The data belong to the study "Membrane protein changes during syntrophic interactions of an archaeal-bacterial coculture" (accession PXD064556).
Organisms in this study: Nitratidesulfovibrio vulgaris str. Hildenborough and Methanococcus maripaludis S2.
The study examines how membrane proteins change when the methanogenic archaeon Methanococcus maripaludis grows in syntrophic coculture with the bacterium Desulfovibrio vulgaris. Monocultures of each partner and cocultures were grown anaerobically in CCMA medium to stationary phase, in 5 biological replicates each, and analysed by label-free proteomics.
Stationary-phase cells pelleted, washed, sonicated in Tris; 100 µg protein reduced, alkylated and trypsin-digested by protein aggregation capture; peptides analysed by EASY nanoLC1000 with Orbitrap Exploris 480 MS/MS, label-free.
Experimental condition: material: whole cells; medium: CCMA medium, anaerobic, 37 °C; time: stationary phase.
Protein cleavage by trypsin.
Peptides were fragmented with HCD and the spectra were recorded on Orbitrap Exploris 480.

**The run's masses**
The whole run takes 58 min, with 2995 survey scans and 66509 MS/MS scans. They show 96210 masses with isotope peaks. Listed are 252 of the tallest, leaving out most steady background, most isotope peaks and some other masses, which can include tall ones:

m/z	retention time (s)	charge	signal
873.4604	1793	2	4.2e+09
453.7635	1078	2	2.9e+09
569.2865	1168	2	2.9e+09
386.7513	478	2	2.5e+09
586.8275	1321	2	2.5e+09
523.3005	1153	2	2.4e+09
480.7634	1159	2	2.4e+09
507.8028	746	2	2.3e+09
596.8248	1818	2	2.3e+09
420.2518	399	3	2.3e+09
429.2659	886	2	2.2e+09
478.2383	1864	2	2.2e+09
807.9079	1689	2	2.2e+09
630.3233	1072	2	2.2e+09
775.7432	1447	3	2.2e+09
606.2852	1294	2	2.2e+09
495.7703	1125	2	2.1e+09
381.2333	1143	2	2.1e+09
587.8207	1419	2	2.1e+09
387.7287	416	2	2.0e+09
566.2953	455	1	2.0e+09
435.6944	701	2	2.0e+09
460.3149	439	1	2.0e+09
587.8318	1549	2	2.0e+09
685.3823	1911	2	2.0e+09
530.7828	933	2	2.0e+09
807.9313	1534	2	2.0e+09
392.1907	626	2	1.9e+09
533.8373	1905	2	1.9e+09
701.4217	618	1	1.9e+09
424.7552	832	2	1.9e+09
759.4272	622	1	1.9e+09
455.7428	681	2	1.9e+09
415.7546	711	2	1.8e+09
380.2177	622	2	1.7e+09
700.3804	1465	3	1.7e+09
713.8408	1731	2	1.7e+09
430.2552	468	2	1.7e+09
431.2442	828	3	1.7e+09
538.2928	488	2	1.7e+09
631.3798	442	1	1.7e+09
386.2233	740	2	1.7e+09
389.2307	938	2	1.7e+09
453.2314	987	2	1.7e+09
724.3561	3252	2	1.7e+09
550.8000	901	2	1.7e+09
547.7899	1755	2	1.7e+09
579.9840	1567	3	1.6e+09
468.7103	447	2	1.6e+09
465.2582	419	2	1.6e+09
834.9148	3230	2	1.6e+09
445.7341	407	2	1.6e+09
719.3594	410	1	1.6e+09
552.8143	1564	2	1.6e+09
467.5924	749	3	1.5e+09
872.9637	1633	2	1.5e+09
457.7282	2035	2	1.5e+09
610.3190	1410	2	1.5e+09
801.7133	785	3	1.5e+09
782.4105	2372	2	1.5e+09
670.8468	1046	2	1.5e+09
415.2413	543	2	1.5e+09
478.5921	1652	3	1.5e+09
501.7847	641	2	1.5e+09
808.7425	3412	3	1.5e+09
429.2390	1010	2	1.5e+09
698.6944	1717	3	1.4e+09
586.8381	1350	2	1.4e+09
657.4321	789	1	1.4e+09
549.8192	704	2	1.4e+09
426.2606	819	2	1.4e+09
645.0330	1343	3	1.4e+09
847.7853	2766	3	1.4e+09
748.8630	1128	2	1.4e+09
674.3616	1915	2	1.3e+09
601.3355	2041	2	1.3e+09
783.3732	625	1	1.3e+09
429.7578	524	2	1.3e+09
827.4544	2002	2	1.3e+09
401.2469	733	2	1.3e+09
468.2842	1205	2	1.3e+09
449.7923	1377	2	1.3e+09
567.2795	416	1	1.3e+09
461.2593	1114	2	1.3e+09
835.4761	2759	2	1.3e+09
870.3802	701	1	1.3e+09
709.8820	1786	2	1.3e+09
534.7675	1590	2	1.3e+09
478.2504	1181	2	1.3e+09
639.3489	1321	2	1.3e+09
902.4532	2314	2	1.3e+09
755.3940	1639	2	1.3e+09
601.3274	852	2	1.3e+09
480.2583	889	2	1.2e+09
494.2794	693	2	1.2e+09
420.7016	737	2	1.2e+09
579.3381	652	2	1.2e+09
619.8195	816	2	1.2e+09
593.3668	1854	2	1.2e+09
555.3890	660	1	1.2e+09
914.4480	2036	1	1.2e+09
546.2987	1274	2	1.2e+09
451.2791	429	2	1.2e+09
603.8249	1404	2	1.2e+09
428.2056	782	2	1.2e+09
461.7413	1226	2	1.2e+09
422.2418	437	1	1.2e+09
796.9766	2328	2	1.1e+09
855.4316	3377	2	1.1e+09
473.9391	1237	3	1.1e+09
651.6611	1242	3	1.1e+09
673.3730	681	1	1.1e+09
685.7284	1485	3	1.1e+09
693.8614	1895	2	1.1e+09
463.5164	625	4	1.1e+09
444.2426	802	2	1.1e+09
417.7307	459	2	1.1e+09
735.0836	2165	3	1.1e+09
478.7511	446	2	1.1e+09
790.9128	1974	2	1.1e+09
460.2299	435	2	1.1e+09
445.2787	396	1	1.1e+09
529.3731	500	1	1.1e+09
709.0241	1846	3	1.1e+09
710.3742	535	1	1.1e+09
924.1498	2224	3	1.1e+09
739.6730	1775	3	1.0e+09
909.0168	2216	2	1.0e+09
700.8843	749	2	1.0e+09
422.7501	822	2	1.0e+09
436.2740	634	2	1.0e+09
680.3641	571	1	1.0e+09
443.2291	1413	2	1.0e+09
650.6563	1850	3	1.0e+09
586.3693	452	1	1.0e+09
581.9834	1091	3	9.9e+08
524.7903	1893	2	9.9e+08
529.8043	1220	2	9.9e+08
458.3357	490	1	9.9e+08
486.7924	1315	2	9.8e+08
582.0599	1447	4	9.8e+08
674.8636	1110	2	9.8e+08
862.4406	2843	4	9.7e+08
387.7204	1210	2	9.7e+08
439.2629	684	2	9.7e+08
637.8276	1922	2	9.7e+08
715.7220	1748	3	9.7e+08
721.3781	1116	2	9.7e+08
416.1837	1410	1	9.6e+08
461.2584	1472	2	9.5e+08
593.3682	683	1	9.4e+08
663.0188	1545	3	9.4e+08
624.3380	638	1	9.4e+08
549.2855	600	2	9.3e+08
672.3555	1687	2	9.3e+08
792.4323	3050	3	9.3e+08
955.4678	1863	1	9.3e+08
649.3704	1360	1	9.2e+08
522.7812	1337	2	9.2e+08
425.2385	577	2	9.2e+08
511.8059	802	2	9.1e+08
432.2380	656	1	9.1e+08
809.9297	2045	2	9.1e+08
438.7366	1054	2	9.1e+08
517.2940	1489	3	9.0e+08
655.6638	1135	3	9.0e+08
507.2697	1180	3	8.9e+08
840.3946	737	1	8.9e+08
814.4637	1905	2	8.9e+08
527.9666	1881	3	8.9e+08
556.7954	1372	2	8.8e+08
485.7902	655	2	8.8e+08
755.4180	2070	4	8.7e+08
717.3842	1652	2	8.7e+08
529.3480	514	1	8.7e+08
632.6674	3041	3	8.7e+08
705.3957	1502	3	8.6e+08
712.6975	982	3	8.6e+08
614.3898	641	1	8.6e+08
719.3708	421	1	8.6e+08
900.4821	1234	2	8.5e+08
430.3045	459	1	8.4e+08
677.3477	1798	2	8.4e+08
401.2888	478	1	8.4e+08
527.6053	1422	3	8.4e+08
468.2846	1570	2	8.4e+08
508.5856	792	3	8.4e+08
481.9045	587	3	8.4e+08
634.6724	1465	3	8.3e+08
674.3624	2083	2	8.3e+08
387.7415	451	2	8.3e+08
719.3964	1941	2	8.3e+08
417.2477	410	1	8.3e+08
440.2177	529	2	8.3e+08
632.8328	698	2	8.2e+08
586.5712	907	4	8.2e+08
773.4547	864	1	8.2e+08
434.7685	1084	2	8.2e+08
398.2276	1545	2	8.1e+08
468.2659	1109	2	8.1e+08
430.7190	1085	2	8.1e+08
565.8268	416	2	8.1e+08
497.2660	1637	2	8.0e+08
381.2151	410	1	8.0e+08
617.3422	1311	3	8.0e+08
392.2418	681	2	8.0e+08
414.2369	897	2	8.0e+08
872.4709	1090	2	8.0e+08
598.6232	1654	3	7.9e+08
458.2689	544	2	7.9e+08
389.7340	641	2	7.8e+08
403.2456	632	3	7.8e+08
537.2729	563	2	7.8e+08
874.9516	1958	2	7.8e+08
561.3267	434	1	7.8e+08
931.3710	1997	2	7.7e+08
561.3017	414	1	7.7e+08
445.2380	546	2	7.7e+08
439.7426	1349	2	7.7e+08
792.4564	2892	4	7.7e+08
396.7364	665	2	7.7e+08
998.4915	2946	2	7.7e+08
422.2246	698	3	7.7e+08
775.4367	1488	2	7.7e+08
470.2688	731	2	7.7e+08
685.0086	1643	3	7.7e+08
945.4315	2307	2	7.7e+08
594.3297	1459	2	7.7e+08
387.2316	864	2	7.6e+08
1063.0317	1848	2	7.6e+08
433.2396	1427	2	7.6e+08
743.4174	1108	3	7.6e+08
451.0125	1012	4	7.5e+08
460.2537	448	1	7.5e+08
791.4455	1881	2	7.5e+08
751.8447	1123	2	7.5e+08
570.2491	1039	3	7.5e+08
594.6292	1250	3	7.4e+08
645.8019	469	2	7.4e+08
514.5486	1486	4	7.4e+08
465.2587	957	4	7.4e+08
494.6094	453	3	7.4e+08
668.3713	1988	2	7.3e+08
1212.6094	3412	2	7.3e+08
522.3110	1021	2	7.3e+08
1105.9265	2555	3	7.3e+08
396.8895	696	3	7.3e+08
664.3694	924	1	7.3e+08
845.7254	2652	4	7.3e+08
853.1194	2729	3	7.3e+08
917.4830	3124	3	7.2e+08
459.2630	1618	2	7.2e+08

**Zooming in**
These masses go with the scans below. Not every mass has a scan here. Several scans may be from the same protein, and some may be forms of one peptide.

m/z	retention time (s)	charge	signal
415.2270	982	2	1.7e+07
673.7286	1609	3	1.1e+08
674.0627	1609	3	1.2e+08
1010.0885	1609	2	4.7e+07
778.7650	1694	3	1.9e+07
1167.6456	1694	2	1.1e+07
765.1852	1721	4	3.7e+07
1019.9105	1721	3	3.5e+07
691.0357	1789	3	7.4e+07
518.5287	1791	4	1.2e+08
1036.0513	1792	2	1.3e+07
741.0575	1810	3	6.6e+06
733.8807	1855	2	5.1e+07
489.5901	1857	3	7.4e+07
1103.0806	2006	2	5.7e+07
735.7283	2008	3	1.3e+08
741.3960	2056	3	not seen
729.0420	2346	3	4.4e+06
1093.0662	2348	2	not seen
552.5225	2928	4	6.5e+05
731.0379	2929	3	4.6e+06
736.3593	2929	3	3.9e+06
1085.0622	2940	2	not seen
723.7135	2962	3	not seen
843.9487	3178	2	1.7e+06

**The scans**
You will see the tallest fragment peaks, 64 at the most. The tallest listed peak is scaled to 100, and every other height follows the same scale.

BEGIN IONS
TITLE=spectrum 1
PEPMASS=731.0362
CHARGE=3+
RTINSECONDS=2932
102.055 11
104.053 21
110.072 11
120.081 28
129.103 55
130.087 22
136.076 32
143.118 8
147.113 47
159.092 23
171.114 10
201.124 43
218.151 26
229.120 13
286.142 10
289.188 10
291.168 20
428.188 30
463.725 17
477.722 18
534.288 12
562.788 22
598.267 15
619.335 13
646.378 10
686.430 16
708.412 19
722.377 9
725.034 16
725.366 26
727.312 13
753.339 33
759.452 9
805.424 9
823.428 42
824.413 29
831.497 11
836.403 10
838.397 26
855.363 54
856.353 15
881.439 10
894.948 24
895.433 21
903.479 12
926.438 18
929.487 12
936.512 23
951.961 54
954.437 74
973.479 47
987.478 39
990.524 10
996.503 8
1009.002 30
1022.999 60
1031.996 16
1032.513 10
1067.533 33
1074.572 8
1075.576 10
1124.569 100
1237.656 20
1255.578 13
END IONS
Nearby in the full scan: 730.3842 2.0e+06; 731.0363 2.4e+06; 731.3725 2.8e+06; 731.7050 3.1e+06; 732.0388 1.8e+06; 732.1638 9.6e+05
First choice: YYRDEQVIGMIDGILNAAK + a sodium ion in place of a proton (+21.982 Da) (site open)
Reliability: fairly confident
Fragment ions: 102.055 = Imm-E | 104.053 = Imm-M | 129.103 = y1-18 | 130.087 = y1-17 | 136.076 = Imm-Y | 143.118 = int. IG-28 | 147.113 = y1 | 171.114 = int. IG | 201.124 = y2-17 | 218.151 = y2 | 289.188 = y3 | 428.188 = b6^2 | 477.722 = b7^2 | 534.288 = y10^2 | 562.788 = y11^2 | 598.267 = b4 | 619.335 = y12^2 | 686.430 = y7 | 725.034 = p-18^3 | 725.366 = p-17^3 | 727.312 = b5 | 753.339 = b12^2 | 805.424 = y8-18 | 823.428 = y8 | 838.397 = b14^2 | 855.363 = b6 | 894.948 = b15^2 | 926.438 = a7 | 936.512 = y9 | 951.961 = b16^2 | 954.437 = b7 | 987.478 = b17^2 | 1022.999 = b18^2 | 1067.533 = b8 | 1124.569 = y11 | 1237.656 = y12 | 1255.578 = b10

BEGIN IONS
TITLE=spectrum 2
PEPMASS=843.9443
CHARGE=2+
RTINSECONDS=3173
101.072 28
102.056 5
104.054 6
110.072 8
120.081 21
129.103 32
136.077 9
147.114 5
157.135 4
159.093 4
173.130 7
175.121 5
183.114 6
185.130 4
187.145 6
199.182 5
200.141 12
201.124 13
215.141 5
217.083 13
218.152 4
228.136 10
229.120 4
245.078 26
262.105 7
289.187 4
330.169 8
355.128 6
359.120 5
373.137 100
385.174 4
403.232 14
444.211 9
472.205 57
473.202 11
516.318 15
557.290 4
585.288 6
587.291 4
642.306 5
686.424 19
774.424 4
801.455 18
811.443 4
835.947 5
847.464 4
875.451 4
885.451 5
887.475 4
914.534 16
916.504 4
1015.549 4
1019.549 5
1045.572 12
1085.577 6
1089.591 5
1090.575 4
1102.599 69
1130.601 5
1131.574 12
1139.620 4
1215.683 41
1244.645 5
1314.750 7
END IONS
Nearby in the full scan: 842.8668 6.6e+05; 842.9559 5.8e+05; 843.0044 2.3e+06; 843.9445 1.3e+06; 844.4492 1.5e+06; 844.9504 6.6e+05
Compared with scan 1, this peptide measures about 504.21 Da lighter. The peaks in common include scan 1's y1, y2, y3 and y7.
First choice: DEQVIGMIDGILNAAK
Reliability: confident
Fragment ions: 101.072 = Imm-Q | 102.056 = Imm-E | 104.054 = Imm-M | 129.103 = y1-18 | 147.114 = y1 | 200.141 = y2-18 | 201.124 = y2-17 | 217.083 = a2 | 218.152 = y2 | 228.136 = int. QV | 229.120 = int. ID | 245.078 = b2 | 289.187 = y3 | 355.128 = b3-18 | 373.137 = b3 | 403.232 = y4 | 444.211 = a4 | 472.205 = b4 | 516.318 = y5 | 585.288 = b5 | 642.306 = b6 | 686.424 = y7 | 801.455 = y8 | 914.534 = y9 | 1045.572 = y10 | 1085.577 = y11-17 | 1102.599 = y11 | 1215.683 = y12 | 1314.750 = y13

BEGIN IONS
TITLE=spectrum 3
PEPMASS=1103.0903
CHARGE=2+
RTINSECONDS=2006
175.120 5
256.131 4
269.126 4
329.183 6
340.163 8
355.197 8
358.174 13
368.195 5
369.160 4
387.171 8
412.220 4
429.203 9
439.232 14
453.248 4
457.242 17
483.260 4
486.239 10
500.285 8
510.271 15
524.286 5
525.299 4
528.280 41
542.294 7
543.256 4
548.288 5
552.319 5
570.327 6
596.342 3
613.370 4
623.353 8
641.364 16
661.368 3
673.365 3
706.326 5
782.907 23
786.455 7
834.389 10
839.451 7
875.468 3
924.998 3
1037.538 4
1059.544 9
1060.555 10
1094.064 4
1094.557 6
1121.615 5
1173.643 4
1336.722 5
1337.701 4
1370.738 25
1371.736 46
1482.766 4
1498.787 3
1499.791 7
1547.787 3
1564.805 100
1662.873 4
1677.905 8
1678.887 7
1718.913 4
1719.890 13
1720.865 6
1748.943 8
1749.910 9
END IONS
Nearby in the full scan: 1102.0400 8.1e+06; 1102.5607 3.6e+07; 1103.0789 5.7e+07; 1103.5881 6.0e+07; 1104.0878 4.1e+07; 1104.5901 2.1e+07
First choice: GAASAVAIPMSQGQFKIEMIR
Reliability: fairly confident
Fragment ions: 175.120 = y1 | 269.126 = b4-18 | 329.183 = int. ASAV | 340.163 = b5-18 | 358.174 = b5 | 439.232 = b6-18 | 457.242 = b6 | 500.285 = a7 | 510.271 = b7-18 | 528.280 = b7 | 548.288 = y4 | 613.370 = a8 | 623.353 = b8-18 | 641.364 = b8 | 661.368 = y5 | 782.907 = y13^2 | 839.451 = y14^2 | 1121.615 = y9 | 1336.722 = y11 | 1547.787 = y13-17 | 1564.805 = y13
Probably co-isolated: MPSAVGYQPTLGTDLGALQER (2+), giving 387.171 = b4 | 486.239 = b5 | 673.365 = y6 | 706.326 = b7 | 786.455 = y7 | 834.389 = b8 | 1059.544 = y10 | 1370.738 = y13 | 1498.787 = y14

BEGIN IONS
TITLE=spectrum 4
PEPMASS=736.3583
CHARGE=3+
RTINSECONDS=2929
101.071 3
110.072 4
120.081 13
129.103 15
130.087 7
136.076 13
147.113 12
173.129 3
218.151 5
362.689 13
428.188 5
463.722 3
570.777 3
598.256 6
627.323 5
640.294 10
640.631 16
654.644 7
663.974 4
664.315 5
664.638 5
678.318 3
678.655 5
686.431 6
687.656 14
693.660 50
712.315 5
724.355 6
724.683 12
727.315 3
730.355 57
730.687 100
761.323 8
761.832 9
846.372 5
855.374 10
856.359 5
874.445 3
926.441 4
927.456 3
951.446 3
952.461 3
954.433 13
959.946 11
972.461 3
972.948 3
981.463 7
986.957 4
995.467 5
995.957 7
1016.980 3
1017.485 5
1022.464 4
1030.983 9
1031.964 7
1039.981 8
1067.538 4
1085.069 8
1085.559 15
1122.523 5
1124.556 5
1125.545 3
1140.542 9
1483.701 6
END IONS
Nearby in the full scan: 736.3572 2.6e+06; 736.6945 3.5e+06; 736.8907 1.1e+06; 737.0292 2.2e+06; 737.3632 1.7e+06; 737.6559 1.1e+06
Against scan 1, the neutral mass is about 15.97 Da heavier. Recurring here: scan 1's b5, b6, b6^2, b7, b8, y1, y2 and y7. Moved by the same mass, divided by the ion's charge: scan 1's b12^2 to 761.323, b14^2 to 846.372, b16^2 to 959.946, b17^2 to 995.467, b18^2 to 1030.983.
First choice: YYRDEQVIGMIDGILNAAK + a calcium ion in place of two protons (+37.947 Da) (site open)
Reliability: fairly confident
Fragment ions: 101.071 = Imm-Q | 129.103 = y1-18 | 130.087 = y1-17 | 136.076 = Imm-Y | 147.113 = y1 | 218.151 = y2 | 428.188 = b6^2 | 570.777 = y11^2 | 598.256 = b4 | 627.323 = y12^2 | 686.431 = y7 | 727.315 = b5 | 730.355 = p-18^3 | 730.687 = p-17^3 | 761.323 = b12^2 | 846.372 = b14^2 | 855.374 = b6 | 926.441 = a7 | 951.446 = b16-17^2 | 952.461 = y9 | 954.433 = b7 | 959.946 = b16^2 | 986.957 = b17-17^2 | 995.467 = b17^2 | 1022.464 = b18-17^2 | 1030.983 = b18^2 | 1067.538 = b8 | 1122.523 = y11-18 | 1124.556 = b9 | 1140.542 = y11

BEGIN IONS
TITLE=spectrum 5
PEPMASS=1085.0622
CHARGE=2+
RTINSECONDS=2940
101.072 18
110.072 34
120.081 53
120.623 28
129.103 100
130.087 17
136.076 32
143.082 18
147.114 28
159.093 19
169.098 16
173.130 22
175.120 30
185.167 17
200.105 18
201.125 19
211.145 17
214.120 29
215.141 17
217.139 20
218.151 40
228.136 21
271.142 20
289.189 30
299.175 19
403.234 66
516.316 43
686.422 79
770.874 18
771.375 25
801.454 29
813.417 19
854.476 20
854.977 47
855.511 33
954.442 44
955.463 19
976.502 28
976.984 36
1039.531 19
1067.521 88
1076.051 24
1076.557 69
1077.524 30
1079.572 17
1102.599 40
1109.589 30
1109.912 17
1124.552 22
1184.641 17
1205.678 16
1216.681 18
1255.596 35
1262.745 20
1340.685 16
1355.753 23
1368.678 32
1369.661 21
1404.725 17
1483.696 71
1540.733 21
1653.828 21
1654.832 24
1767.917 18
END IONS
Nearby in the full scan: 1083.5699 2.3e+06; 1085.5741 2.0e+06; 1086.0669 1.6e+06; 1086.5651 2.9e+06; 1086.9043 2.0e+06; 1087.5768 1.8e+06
Against scan 1, the neutral mass is about 21.98 Da lighter. Recurring here: scan 1's b7, b8, b10, y1, y2, y3 and y7. Moved by the same mass, divided by the ion's charge: that scan's b17^2 to 976.502, y8 to 801.454, y11 to 1102.599.
First choice: YYRDEQVIGMIDGILNAAK
Reliability: confident
Fragment ions: 101.072 = Imm-Q | 129.103 = y1-18 | 130.087 = y1-17 | 136.076 = Imm-Y | 143.082 = int. AA | 147.114 = y1 | 201.125 = y2-17 | 218.151 = y2 | 228.136 = int. QV | 289.189 = y3 | 299.175 = int. LNA | 403.234 = y4 | 516.316 = y5 | 686.422 = y7 | 770.874 = b13^2 | 771.375 = b13^2 13C | 801.454 = y8 | 954.442 = b7 | 976.502 = b17^2 | 1039.531 = a8 | 1067.521 = b8 | 1076.051 = p-18^2 | 1076.557 = p-17^2 | 1102.599 = y11 | 1124.552 = b9 | 1255.596 = b10 | 1340.685 = a11 | 1368.678 = b11 | 1483.696 = b12 | 1540.733 = b13 | 1653.828 = b14 | 1654.832 = b14 13C

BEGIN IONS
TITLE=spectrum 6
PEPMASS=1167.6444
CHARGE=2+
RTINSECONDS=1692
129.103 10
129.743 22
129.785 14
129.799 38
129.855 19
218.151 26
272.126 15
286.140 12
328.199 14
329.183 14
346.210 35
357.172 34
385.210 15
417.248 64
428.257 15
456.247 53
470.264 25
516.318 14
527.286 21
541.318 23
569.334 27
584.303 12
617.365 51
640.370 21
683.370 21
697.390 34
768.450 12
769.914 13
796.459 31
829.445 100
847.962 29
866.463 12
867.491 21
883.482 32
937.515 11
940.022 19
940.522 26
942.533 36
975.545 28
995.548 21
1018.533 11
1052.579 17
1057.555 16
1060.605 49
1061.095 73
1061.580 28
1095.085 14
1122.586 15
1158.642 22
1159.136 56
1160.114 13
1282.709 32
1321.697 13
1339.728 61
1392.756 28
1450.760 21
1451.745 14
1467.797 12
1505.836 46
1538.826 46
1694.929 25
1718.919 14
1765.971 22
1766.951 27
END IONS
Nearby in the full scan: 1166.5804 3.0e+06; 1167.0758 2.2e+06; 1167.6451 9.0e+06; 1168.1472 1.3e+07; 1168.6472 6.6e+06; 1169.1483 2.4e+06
First choice: VDGIAIAGVAQGPKDIPDTVAQAK
Reliability: confident
Fragment ions: 129.103 = y1-18 | 218.151 = y2 | 272.126 = b3 | 286.140 = int. DGI | 328.199 = y3-18 | 329.183 = y3-17 | 346.210 = y3 | 385.210 = b4 | 417.248 = y4 | 456.247 = b5 | 516.318 = y5 | 569.334 = b6 | 617.365 = y6 | 640.370 = b7 | 697.390 = b8 | 769.914 = y15^2 | 796.459 = b9 | 829.445 = y8 | 847.962 = y17^2 | 867.491 = b10 | 883.482 = y18^2 | 940.022 = y19^2 | 940.522 = y19^2 13C | 942.533 = y9 | 975.545 = y20^2 | 995.548 = b11 | 1052.579 = b12 | 1057.555 = y10 | 1060.605 = y22^2 | 1158.642 = p-18^2 | 1159.136 = p-17^2 | 1282.709 = y12 | 1339.728 = y13 | 1392.756 = b15 | 1450.760 = y14-17 | 1467.797 = y14 | 1505.836 = b16 | 1538.826 = y15 | 1694.929 = y17

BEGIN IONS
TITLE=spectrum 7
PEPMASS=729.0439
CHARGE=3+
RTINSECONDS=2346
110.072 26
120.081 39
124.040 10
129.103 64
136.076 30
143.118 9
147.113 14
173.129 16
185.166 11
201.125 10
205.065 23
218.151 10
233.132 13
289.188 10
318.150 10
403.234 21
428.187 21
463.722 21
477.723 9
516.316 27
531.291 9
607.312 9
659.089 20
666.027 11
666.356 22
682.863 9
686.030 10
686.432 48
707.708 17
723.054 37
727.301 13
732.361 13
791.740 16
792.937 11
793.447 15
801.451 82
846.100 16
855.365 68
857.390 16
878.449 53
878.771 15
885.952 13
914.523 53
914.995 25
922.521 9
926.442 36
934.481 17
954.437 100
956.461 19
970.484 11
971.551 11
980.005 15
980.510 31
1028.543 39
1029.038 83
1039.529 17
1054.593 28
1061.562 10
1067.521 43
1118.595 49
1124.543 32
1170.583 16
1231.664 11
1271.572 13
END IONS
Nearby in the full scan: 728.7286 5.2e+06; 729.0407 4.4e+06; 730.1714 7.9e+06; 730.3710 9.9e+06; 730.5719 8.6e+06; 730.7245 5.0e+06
Compared with scan 5, this peptide measures about 16.00 Da heavier. Recurring here: that scan's b9, y1, y2, y3, y4, y5, y7 and y8. Moved by the same mass: that scan's b10 to 1271.572, y11 to 1118.595.
First choice: YYRDEQVIGM[+15.9949]IDGILNAAK
Reliability: confident
Fragment ions: 129.103 = y1-18 | 136.076 = Imm-Y | 147.113 = y1 | 201.125 = y2-17 | 205.065 = int. GM[+15.9949] | 218.151 = y2 | 289.188 = y3 | 318.150 = int. IGM[+15.9949] | 403.234 = y4 | 428.187 = b6^2 | 477.723 = b7^2 | 516.316 = y5 | 531.291 = y10^2 | 686.432 = y7 | 707.708 = p-64^3 | 727.301 = b5 | 801.451 = y8 | 855.365 = b6 | 914.523 = y9 | 926.442 = a7 | 954.437 = b7 | 1039.529 = a8 | 1054.593 = y11-64 | 1061.562 = y10 | 1067.521 = b8 | 1118.595 = y11 | 1124.543 = b9 | 1231.664 = y12 | 1271.572 = b10

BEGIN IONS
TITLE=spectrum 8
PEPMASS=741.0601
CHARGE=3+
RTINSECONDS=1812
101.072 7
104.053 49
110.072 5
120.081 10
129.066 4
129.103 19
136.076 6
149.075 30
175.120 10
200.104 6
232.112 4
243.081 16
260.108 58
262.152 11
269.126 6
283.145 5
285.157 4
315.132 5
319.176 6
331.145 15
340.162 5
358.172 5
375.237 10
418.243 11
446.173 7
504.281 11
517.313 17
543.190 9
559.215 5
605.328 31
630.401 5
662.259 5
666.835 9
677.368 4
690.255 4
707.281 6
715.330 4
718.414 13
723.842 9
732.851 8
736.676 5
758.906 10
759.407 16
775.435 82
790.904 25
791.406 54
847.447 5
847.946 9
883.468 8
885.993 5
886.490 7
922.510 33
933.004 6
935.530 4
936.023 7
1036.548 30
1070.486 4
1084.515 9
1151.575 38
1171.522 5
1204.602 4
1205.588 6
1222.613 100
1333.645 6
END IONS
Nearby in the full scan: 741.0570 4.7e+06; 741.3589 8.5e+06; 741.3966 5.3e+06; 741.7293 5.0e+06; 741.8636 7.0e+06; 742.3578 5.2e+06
Compared with scan 3, the neutral mass is about 15.99 Da heavier. The peaks in common include that scan's b5 and y1. Shifted by that mass, divided by the ion's charge: that scan's y5 to 677.368, y13^2 to 790.904, y14^2 to 847.447.
First choice: GAASAVAIPMSQGQFKIEM[+15.9949]IR
Reliability: fairly confident
Fragment ions: 101.072 = a2 | 104.053 = Imm-M | 120.081 = Imm-F | 129.066 = b2 | 175.120 = y1 | 200.104 = b3 | 269.126 = b4-18 | 340.162 = b5-18 | 358.172 = b5 | 677.368 = y5 | 758.906 = y13-64^2 | 759.407 = y13-64^2 13C | 790.904 = y13^2 | 847.447 = y14^2 | 847.946 = y14^2 13C
Probably co-isolated: MQADNFGLTELSR (2+), giving 260.108 = b2 | 262.152 = y2 | 331.145 = b3 | 375.237 = y3 | 446.173 = b4 | 504.281 = y4 | 605.328 = y5 | 707.281 = b6 | 718.414 = y6 | 775.435 = y7 | 922.510 = y8 | 1036.548 = y9 | 1151.575 = y10 | 1222.613 = y11

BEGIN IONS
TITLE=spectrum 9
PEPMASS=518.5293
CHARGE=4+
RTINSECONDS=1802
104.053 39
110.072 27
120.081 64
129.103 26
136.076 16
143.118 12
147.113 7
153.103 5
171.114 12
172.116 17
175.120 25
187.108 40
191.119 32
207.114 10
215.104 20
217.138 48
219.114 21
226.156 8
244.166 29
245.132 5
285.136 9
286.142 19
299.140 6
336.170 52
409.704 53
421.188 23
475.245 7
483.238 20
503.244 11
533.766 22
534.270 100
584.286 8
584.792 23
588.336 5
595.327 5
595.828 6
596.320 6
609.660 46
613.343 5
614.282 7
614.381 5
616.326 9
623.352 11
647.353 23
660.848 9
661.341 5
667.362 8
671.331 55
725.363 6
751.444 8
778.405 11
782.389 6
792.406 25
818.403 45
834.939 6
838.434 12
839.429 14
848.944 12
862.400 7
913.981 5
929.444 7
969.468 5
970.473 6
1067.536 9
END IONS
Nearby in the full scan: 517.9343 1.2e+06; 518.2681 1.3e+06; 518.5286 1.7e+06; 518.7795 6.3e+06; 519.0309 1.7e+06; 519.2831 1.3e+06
First choice: MLGIDRGPEGFFKELHPK
Reliability: confident
Fragment ions: 104.053 = Imm-M | 110.072 = Imm-H | 120.081 = Imm-F | 129.103 = y1-18 | 147.113 = y1 | 191.119 = y3^2 | 217.138 = a2 | 226.156 = y2-18 | 244.166 = y2 | 245.132 = b2 | 286.142 = int. GID | 609.660 = y16^3 | 616.326 = y10^2 | 623.352 = y5 | 647.353 = y17^3 | 751.444 = y6 | 913.981 = y16^2

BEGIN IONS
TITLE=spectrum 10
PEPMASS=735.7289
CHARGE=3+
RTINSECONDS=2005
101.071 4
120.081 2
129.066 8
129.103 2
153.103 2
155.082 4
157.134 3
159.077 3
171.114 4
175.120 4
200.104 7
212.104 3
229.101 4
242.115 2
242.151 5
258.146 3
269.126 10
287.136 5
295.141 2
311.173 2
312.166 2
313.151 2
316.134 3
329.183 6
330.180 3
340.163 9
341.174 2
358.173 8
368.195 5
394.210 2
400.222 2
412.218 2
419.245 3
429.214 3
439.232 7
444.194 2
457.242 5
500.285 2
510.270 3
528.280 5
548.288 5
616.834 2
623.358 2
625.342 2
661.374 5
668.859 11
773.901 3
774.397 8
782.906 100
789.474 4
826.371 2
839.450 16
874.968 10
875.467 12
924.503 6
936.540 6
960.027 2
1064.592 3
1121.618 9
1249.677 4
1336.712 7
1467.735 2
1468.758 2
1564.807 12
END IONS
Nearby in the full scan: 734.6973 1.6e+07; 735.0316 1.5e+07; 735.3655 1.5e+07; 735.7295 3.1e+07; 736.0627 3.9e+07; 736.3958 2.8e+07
The same neutral mass as scan 3, at another charge and at about the same time. Recurring here: scan 3's y1, y4, y5, y9, y11, y13, y13^2 and y14^2.
First choice: GAASAVAIPMSQGQFKIEMIR
Reliability: confident
Fragment ions: 101.071 = a2 | 120.081 = Imm-F | 129.066 = b2 | 159.077 = int. AS | 171.114 = int. AV | 175.120 = y1 | 200.104 = b3 | 229.101 = int. PM | 242.151 = int. AVA | 258.146 = int. SAV | 269.126 = b4-18 | 287.136 = b4 | 316.134 = int. PMS | 329.183 = int. ASAV | 330.180 = a5 | 340.163 = b5-18 | 358.173 = b5 | 419.245 = y3 | 439.232 = b6-18 | 444.194 = int. PMSQ | 457.242 = b6 | 500.285 = a7 | 510.270 = b7-18 | 528.280 = b7 | 548.288 = y4 | 616.834 = y10-17^2 | 623.358 = b8-18 | 625.342 = y10^2 | 661.374 = y5 | 668.859 = y11^2 | 773.901 = y13-18^2 | 774.397 = y13-17^2 | 782.906 = y13^2 | 789.474 = y6 | 839.450 = y14^2 | 874.968 = y15^2 | 875.467 = y15^2 13C | 924.503 = y16^2 | 936.540 = y7 | 960.027 = y17^2 | 1064.592 = y8 | 1121.618 = y9 | 1249.677 = y10 | 1336.712 = y11 | 1564.807 = y13

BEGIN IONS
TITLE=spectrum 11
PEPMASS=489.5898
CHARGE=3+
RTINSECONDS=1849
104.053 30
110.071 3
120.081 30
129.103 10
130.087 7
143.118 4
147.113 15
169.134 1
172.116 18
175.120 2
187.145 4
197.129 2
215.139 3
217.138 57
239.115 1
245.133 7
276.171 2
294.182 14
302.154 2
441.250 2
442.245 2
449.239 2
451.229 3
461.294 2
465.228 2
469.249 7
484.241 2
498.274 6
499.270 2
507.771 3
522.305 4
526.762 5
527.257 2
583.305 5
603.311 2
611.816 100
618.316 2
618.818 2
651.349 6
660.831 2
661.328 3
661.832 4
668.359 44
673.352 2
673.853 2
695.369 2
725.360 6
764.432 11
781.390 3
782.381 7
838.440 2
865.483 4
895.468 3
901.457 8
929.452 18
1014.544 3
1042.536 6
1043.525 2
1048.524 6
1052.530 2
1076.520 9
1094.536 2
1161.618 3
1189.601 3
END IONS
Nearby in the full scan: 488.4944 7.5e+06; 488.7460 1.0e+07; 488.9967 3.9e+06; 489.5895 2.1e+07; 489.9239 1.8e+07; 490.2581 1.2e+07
Against scan 9, the neutral mass is about 604.34 Da lighter. The peaks in common include scan 9's b2 and y1. Moved by the same mass, divided by the ion's charge: scan 9's y16^2 to 611.816 (y11^2 here).
First choice: MLGIDRGPEGFFK
Reliability: confident
Fragment ions: 104.053 = Imm-M | 120.081 = Imm-F | 129.103 = y1-18 | 130.087 = y1-17 | 147.113 = y1 | 217.138 = a2 | 245.133 = b2 | 276.171 = y2-18 | 294.182 = y2 | 302.154 = b3 | 441.250 = y3 | 442.245 = int. GIDR | 469.249 = y8^2 | 498.274 = y4 | 526.762 = y9^2 | 583.305 = y10^2 | 611.816 = y11^2 | 660.831 = b12^2 | 661.328 = b12^2 13C | 661.832 = b12^2 13C2 | 668.359 = y12^2 | 781.390 = y7

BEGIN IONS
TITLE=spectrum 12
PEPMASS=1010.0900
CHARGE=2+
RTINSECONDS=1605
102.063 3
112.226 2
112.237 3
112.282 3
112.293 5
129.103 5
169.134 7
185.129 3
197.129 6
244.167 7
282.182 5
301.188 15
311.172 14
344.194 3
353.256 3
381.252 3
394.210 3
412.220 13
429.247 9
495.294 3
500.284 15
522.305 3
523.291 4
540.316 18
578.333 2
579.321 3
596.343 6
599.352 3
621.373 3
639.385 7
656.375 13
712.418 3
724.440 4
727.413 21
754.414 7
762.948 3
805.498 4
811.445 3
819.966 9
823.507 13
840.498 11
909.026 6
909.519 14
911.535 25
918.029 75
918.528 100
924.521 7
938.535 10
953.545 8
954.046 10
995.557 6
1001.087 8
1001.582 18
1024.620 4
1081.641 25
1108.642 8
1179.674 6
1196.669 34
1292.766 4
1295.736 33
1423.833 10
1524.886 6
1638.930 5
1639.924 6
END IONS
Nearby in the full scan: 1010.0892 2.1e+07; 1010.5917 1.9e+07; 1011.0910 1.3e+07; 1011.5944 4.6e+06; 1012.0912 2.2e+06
First choice: LAPVNTKVDGIAIAGVAQGPK
Reliability: confident
Fragment ions: 129.103 = y1-18 | 169.134 = int. PV-28 | 185.129 = b2 | 197.129 = int. PV | 244.167 = y2 | 282.182 = b3 | 301.188 = y3 | 311.172 = int. PVN | 344.194 = int. NTK | 353.256 = a4 | 381.252 = b4 | 412.220 = y4-17 | 429.247 = y4 | 495.294 = b5 | 500.284 = y5 | 540.316 = int. PVNTK | 578.333 = b6-18 | 579.321 = b6-17 | 596.343 = b6 | 599.352 = y6 | 639.385 = int. PVNTKV | 656.375 = y7 | 712.418 = y15^2 | 724.440 = b7 | 727.413 = y8 | 762.948 = y16^2 | 805.498 = b8-18 | 811.445 = y17-17^2 | 819.966 = y17^2 | 823.507 = b8 | 840.498 = y9 | 909.026 = y19-18^2 | 909.519 = y19-17^2 | 911.535 = y10 | 918.029 = y19^2 | 918.528 = y19^2 13C | 938.535 = b9 | 953.545 = y20^2 | 954.046 = y20^2 13C | 995.557 = b10 | 1001.087 = p-18^2 | 1001.582 = p-17^2 | 1024.620 = y11 | 1081.641 = y12 | 1108.642 = b11 | 1179.674 = b12 | 1196.669 = y13 | 1292.766 = b13 | 1295.736 = y14 | 1423.833 = y15 | 1524.886 = y16 | 1638.930 = y17 | 1639.924 = y17 13C

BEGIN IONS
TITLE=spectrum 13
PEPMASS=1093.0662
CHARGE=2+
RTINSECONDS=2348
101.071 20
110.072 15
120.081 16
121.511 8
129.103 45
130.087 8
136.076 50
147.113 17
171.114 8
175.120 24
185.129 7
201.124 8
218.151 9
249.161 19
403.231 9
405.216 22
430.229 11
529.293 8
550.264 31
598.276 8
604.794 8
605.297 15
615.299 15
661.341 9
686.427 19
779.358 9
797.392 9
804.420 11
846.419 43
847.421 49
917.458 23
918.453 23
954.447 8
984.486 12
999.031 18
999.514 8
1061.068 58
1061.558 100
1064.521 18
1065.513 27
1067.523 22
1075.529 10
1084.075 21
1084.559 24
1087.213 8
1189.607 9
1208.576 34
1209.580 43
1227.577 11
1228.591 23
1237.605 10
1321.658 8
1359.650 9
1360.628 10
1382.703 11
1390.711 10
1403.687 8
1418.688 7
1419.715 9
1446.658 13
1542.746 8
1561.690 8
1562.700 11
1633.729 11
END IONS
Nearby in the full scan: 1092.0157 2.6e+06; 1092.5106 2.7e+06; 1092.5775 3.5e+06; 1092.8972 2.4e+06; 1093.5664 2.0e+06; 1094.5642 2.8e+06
Same neutral mass as scan 7, at another charge and at about the same time. Recurring here: scan 7's b7, b8, y1, y2, y4 and y7.
First choice: YYRDEQVIGM[+15.9949]IDGILNAAK
Reliability: fairly confident
Fragment ions: 101.071 = Imm-Q | 129.103 = y1-18 | 130.087 = y1-17 | 136.076 = Imm-Y | 147.113 = y1 | 201.124 = y2-17 | 218.151 = y2 | 403.231 = y4 | 686.427 = y7 | 954.447 = b7 | 984.486 = b17^2 | 1067.523 = b8
Probably co-isolated: YIQFADSMYFAPAQPYDR (2+), giving 175.120 = y1 | 405.216 = b3 | 550.264 = y4 | 846.419 = y7 | 917.458 = y8 | 1064.521 = y9

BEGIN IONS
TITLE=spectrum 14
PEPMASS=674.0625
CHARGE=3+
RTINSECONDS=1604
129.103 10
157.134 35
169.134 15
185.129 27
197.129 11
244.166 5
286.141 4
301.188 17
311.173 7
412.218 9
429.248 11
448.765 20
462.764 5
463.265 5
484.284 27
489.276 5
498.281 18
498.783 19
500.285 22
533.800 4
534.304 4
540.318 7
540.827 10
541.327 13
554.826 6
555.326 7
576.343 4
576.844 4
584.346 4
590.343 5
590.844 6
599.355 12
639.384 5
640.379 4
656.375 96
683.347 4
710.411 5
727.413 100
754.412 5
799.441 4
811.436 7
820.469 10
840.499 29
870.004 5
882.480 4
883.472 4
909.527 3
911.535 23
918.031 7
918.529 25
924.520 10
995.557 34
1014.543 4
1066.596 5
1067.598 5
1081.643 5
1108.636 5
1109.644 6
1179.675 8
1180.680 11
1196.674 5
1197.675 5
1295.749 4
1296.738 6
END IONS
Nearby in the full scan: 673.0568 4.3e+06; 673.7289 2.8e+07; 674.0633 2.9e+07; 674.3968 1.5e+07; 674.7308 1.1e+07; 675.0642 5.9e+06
First choice: LAPVNTKVDGIAIAGVAQGPK isolated at M+1
Reliability: confident
Fragment ions: 129.103 = y1-18 | 157.134 = a2 | 169.134 = int. PV-28 | 185.129 = b2 | 197.129 = int. PV | 244.166 = y2 | 286.141 = int. DGI | 301.188 = y3 | 311.173 = int. PVN | 412.218 = y4-17 | 429.248 = y4 | 489.276 = b10-18^2 | 498.281 = b10^2 | 498.783 = b10^2 13C | 500.285 = y5 | 540.318 = int. PVNTK | 541.327 = y12^2 | 554.826 = b11^2 | 555.326 = b11^2 13C | 590.343 = b12^2 | 590.844 = b12^2 13C | 599.355 = y6 | 639.384 = int. PVNTKV | 656.375 = y7 | 727.413 = y8 | 840.499 = y9 | 911.535 = y10 | 918.031 = y19^2 | 918.529 = y19^2 13C | 995.557 = b10 | 1081.643 = y12 | 1108.636 = b11 | 1109.644 = b11 13C | 1179.675 = b12 | 1180.680 = b12 13C | 1196.674 = y13 | 1197.675 = y13 13C | 1295.749 = y14

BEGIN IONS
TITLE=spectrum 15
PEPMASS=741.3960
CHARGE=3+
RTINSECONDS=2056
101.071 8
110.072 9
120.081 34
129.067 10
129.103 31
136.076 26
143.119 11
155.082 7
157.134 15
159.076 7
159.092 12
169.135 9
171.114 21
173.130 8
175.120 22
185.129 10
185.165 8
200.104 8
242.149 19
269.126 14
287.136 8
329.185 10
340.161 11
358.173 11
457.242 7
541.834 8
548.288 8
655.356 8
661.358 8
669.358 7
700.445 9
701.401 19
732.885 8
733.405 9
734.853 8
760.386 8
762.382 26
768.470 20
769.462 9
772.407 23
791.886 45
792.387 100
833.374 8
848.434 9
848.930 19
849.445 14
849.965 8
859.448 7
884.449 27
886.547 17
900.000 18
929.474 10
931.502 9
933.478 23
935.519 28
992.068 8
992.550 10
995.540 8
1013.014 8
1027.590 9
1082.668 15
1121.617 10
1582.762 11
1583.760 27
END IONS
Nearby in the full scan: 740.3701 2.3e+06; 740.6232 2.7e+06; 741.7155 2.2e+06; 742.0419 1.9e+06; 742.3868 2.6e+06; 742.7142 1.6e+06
First choice: GAASAVAIPM[+15.9949]SQGQFKIEMIR isolated at M+1
Reliability: leaning
Next best: GAASAVAIP[+15.9949]MSQGQFKIEMIR isolated at M+1, doubtful
Same sequence; the site is what is uncertain.
Fragment ions, assuming the first: 101.071 = a2 | 120.081 = Imm-F | 129.067 = b2 | 175.120 = y1 | 200.104 = b3 | 269.126 = b4-18 | 287.136 = b4 | 340.161 = b5-18 | 358.173 = b5 | 457.242 = b6 | 548.288 = y4 | 1121.617 = y9

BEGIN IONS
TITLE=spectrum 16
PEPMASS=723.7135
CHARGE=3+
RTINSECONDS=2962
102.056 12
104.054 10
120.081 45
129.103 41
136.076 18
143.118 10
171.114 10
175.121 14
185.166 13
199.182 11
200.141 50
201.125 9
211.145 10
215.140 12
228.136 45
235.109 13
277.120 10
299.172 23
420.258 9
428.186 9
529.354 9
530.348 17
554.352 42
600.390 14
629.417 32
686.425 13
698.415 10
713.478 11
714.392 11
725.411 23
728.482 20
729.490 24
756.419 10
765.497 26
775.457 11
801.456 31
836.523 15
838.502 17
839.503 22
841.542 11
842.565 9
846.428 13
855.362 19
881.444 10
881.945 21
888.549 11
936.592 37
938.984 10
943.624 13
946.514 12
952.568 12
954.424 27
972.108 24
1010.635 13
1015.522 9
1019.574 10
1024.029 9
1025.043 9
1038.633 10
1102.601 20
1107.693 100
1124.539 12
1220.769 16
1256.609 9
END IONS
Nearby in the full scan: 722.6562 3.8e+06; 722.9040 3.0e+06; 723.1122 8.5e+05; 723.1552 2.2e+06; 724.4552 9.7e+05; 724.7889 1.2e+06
Same neutral mass as scan 5, at another charge and at about the same time. Recurring here: that scan's b7, b9, y7, y8 and y11.
First choice: YYRDEQVIGMIDGILNAAK
Reliability: fairly confident
Fragment ions: 102.056 = Imm-E | 104.054 = Imm-M | 129.103 = y1-18 | 136.076 = Imm-Y | 200.141 = y2-18 | 201.125 = y2-17 | 428.186 = b6^2 | 686.425 = y7 | 801.456 = y8 | 855.362 = b6 | 954.424 = b7 | 1102.601 = y11 | 1124.539 = b9
Probably co-isolated: NIAPLIAEKLPPSLLALLQR (3+), giving 175.121 = y1 | 228.136 = b2 | 299.172 = b3 | 1010.635 = y9 | 1107.693 = y10 | 1220.769 = y11

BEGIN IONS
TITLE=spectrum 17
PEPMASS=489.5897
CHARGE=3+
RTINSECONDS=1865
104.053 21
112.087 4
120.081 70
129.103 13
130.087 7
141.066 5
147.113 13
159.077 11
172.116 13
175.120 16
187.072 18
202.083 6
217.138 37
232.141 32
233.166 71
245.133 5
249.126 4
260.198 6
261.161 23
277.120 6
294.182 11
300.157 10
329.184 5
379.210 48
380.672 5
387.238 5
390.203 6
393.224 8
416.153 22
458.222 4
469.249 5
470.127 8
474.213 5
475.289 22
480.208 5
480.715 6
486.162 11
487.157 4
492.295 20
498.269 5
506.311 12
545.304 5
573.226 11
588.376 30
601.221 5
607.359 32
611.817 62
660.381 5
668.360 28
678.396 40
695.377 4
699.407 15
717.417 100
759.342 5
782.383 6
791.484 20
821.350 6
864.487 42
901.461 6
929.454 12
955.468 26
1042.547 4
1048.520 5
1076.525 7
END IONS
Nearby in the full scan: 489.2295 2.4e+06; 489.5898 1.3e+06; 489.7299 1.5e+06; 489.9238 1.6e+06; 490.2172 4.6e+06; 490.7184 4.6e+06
The same precursor as scan 11 and at about the same time. The peaks in common include scan 11's b2, y1, y2, y4, y8^2, y11^2 and y12^2.
First choice: MLGIDRGPEGFFK
Reliability: confident
Fragment ions: 104.053 = Imm-M | 112.087 = Imm-R-17 | 120.081 = Imm-F | 129.103 = y1-18 | 130.087 = y1-17 | 147.113 = y1 | 217.138 = a2 | 245.133 = b2 | 294.182 = y2 | 469.249 = y8^2 | 498.269 = y4 | 611.817 = y11^2 | 668.360 = y12^2
Probably co-isolated: LFELSQLK (2+), giving 260.198 = y2 | 261.161 = b2 | 390.203 = b3 | 475.289 = y4 | 588.376 = y5 | 717.417 = y6 | 864.487 = y7

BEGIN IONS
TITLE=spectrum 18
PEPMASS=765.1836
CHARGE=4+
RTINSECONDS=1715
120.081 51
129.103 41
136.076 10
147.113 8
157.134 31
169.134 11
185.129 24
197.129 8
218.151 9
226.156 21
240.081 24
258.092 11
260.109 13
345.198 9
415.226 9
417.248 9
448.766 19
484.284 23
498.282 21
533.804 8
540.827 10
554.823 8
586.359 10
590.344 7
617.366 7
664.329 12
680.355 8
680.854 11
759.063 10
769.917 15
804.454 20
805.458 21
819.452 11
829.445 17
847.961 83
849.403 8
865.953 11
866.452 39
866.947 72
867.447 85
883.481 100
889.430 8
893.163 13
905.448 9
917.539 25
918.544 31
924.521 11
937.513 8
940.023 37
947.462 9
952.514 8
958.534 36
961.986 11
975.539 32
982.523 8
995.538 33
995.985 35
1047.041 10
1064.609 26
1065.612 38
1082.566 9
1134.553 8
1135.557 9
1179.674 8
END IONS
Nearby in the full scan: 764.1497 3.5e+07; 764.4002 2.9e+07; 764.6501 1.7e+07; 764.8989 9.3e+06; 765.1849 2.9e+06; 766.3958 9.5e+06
Relative to scan 6, the neutral mass is about 723.43 Da heavier. Recurring here: scan 6's y4, y6, y8, y15^2, y17^2, y18^2, y19^2 and y20^2. Shifted by that mass: scan 6's b5 to 1179.674 (b12 here).
First choice: LAPVNTKVDGIAIAGVAQGPKDIPDTVAQAK
Reliability: fairly confident
Fragment ions: 129.103 = y1-18 | 147.113 = y1 | 157.134 = a2 | 185.129 = b2 | 218.151 = y2 | 415.226 = y8^2 | 417.248 = y4 | 498.282 = b10^2 | 554.823 = b11^2 | 590.344 = b12^2 | 617.366 = y6 | 769.917 = y15^2 | 819.452 = y16^2 | 829.445 = y8 | 847.961 = y17^2 | 883.481 = y18^2 | 893.163 = y27^3 | 924.521 = y9-18 | 940.023 = y19^2 | 958.534 = y29^3 | 975.539 = y20^2 | 1179.674 = b12

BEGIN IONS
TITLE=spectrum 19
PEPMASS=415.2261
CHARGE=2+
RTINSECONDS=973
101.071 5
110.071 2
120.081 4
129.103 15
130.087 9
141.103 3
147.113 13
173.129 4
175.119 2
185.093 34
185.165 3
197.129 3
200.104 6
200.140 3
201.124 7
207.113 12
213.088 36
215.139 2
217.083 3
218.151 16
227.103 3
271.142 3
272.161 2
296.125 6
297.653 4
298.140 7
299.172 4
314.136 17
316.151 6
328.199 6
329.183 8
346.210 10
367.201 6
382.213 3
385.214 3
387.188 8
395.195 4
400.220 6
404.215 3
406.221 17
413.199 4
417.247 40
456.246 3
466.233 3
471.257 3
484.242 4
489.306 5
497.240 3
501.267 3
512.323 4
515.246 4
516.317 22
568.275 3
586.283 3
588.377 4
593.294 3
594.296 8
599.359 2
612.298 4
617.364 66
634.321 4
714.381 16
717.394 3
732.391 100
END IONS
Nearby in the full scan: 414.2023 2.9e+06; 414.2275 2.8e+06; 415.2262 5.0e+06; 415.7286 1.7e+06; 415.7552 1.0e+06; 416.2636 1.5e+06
Against scan 6, this peptide measures about 1504.84 Da lighter. The peaks in common include that scan's y2, y3, y4, y5 and y6.
First choice: PDTVAQAK
Reliability: confident
Fragment ions: 101.071 = Imm-Q | 129.103 = y1-18 | 130.087 = y1-17 | 147.113 = y1 | 185.093 = a2 | 200.104 = int. AQ | 200.140 = y2-18 | 201.124 = y2-17 | 213.088 = b2 | 217.083 = int. DT | 218.151 = y2 | 271.142 = int. AQA | 272.161 = int. TVA | 296.125 = b3-18 | 298.140 = int. DTV-18 | 299.172 = int. VAQ | 314.136 = b3 | 316.151 = int. DTV | 328.199 = y3-18 | 329.183 = y3-17 | 346.210 = y3 | 387.188 = int. DTVA | 395.195 = b4-18 | 400.220 = y4-17 | 406.221 = p-18^2 | 417.247 = y4 | 456.246 = a5 | 466.233 = b5-18 | 484.242 = b5 | 516.317 = y5 | 594.296 = b6-18 | 599.359 = y6-18 | 612.298 = b6 | 617.364 = y6 | 714.381 = y7-18 | 732.391 = y7

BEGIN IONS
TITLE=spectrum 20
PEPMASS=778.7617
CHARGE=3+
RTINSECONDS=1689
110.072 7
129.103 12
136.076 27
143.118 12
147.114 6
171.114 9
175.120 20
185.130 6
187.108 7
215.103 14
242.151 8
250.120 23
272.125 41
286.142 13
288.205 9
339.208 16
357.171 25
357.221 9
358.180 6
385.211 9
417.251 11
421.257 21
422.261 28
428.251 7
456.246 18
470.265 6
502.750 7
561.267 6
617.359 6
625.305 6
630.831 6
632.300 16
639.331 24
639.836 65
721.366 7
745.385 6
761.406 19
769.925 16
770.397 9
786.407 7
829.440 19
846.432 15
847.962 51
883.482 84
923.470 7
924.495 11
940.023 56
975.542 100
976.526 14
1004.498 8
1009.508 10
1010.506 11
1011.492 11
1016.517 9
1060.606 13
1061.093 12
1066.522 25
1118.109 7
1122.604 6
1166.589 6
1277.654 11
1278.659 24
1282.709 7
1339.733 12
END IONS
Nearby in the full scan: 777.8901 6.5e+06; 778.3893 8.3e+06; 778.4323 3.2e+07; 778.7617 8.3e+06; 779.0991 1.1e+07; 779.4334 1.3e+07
Same neutral mass as scan 6, at another charge and at about the same time. Recurring here: that scan's y12, y13, y15^2, y17^2, y18^2, y19^2, y20^2 and y22^2.
First choice: VDGIAIAGVAQGPKDIPDTVAQAK
Reliability: confident
Fragment ions: 129.103 = y1-18 | 143.118 = int. GI-28 | 147.114 = y1 | 171.114 = int. GI | 185.130 = int. IA | 187.108 = a2 | 215.103 = b2 | 242.151 = int. GIA | 272.125 = b3 | 286.142 = int. DGI | 358.180 = y7-17^2 | 385.211 = b4 | 417.251 = y4 | 428.251 = a5 | 456.246 = b5 | 617.359 = y6 | 761.406 = y15-17^2 | 769.925 = y15^2 | 829.440 = y8 | 847.962 = y17^2 | 883.482 = y18^2 | 940.023 = y19^2 | 975.542 = y20^2 | 1060.606 = y22^2 | 1118.109 = y23^2 | 1282.709 = y12 | 1339.733 = y13

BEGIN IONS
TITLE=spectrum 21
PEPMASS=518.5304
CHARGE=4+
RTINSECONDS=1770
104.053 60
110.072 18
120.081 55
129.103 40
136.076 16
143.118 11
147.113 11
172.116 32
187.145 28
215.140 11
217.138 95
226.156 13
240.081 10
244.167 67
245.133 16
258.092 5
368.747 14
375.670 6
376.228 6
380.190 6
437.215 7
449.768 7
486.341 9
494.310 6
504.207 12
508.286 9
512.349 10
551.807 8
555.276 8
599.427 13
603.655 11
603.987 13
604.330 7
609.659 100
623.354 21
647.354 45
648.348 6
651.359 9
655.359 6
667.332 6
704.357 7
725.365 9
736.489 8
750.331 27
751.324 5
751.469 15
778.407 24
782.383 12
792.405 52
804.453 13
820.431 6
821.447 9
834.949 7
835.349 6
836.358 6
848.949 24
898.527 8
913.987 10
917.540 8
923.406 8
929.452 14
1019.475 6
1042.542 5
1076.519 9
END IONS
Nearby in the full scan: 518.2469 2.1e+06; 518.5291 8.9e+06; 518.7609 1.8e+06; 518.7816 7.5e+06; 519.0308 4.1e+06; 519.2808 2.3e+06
Same precursor as scan 9. Recurring here: scan 9's b2, y1, y2, y5, y16^2, y16^3 and y17^3.
First choice: MLGIDRGPEGFFKELHPK
Reliability: confident
Fragment ions: 104.053 = Imm-M | 110.072 = Imm-H | 120.081 = Imm-F | 129.103 = y1-18 | 147.113 = y1 | 217.138 = a2 | 226.156 = y2-18 | 244.167 = y2 | 245.133 = b2 | 376.228 = y6^2 | 494.310 = y4 | 551.807 = y9^2 | 609.659 = y16^3 | 623.354 = y5 | 647.354 = y17^3 | 898.527 = y7 | 913.987 = y16^2

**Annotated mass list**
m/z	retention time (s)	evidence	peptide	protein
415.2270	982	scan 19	PDTVAQAK	hdrA
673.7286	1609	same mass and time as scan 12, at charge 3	LAPVNTKVDGIAIAGVAQGPK	hdrA
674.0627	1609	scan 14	LAPVNTKVDGIAIAGVAQGPK isolated at M+1	hdrA
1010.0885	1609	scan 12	LAPVNTKVDGIAIAGVAQGPK	hdrA
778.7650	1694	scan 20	VDGIAIAGVAQGPKDIPDTVAQAK	hdrA
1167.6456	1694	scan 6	VDGIAIAGVAQGPKDIPDTVAQAK	hdrA
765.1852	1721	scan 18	LAPVNTKVDGIAIAGVAQGPKDIPDTVAQAK	hdrA
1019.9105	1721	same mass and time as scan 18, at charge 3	LAPVNTKVDGIAIAGVAQGPKDIPDTVAQAK	hdrA
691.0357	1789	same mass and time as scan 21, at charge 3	MLGIDRGPEGFFKELHPK	hdrA
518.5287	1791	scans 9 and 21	MLGIDRGPEGFFKELHPK	hdrA
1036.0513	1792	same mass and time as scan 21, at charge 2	MLGIDRGPEGFFKELHPK	hdrA
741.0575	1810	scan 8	GAASAVAIPMSQGQFKIEM[+15.9949]IR	hdrA
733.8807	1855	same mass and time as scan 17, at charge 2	MLGIDRGPEGFFK	hdrA
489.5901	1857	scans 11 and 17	MLGIDRGPEGFFK	hdrA
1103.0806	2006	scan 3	GAASAVAIPMSQGQFKIEMIR	hdrA
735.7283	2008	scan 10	GAASAVAIPMSQGQFKIEMIR	hdrA
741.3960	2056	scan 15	GAASAVAIPM[+15.9949]SQGQFKIEMIR isolated at M+1 (site uncertain)	hdrA
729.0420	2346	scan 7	YYRDEQVIGM[+15.9949]IDGILNAAK	hdrA
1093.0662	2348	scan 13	YYRDEQVIGM[+15.9949]IDGILNAAK	hdrA
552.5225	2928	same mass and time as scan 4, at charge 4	YYRDEQVIGMIDGILNAAK with a calcium ion in place of two protons (+37.947 Da); the site is not settled	hdrA
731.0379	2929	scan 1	YYRDEQVIGMIDGILNAAK plus a sodium ion in place of a proton (+21.982 Da), site not determined	hdrA
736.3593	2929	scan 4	YYRDEQVIGMIDGILNAAK with a calcium ion in place of two protons (+37.947 Da) (unlocalised)	hdrA
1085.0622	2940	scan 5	YYRDEQVIGMIDGILNAAK	hdrA
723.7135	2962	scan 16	YYRDEQVIGMIDGILNAAK	hdrA
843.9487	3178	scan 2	DEQVIGMIDGILNAAK	hdrA

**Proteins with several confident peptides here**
- Scans 1, 2, 3, 4, 5, 6, 7, 8, 9, 10, 11, 12, 13, 14, 15, 16, 17, 18, 19, 20 and 21: 9 peptides of H(2)/formate:CoB-CoM heterodisulfide,ferredoxin reductase subunit A (hdrA, Q6LWL2, Methanococcus maripaludis). These scans cover residues 507-576 and 636-654 of its 658 residues.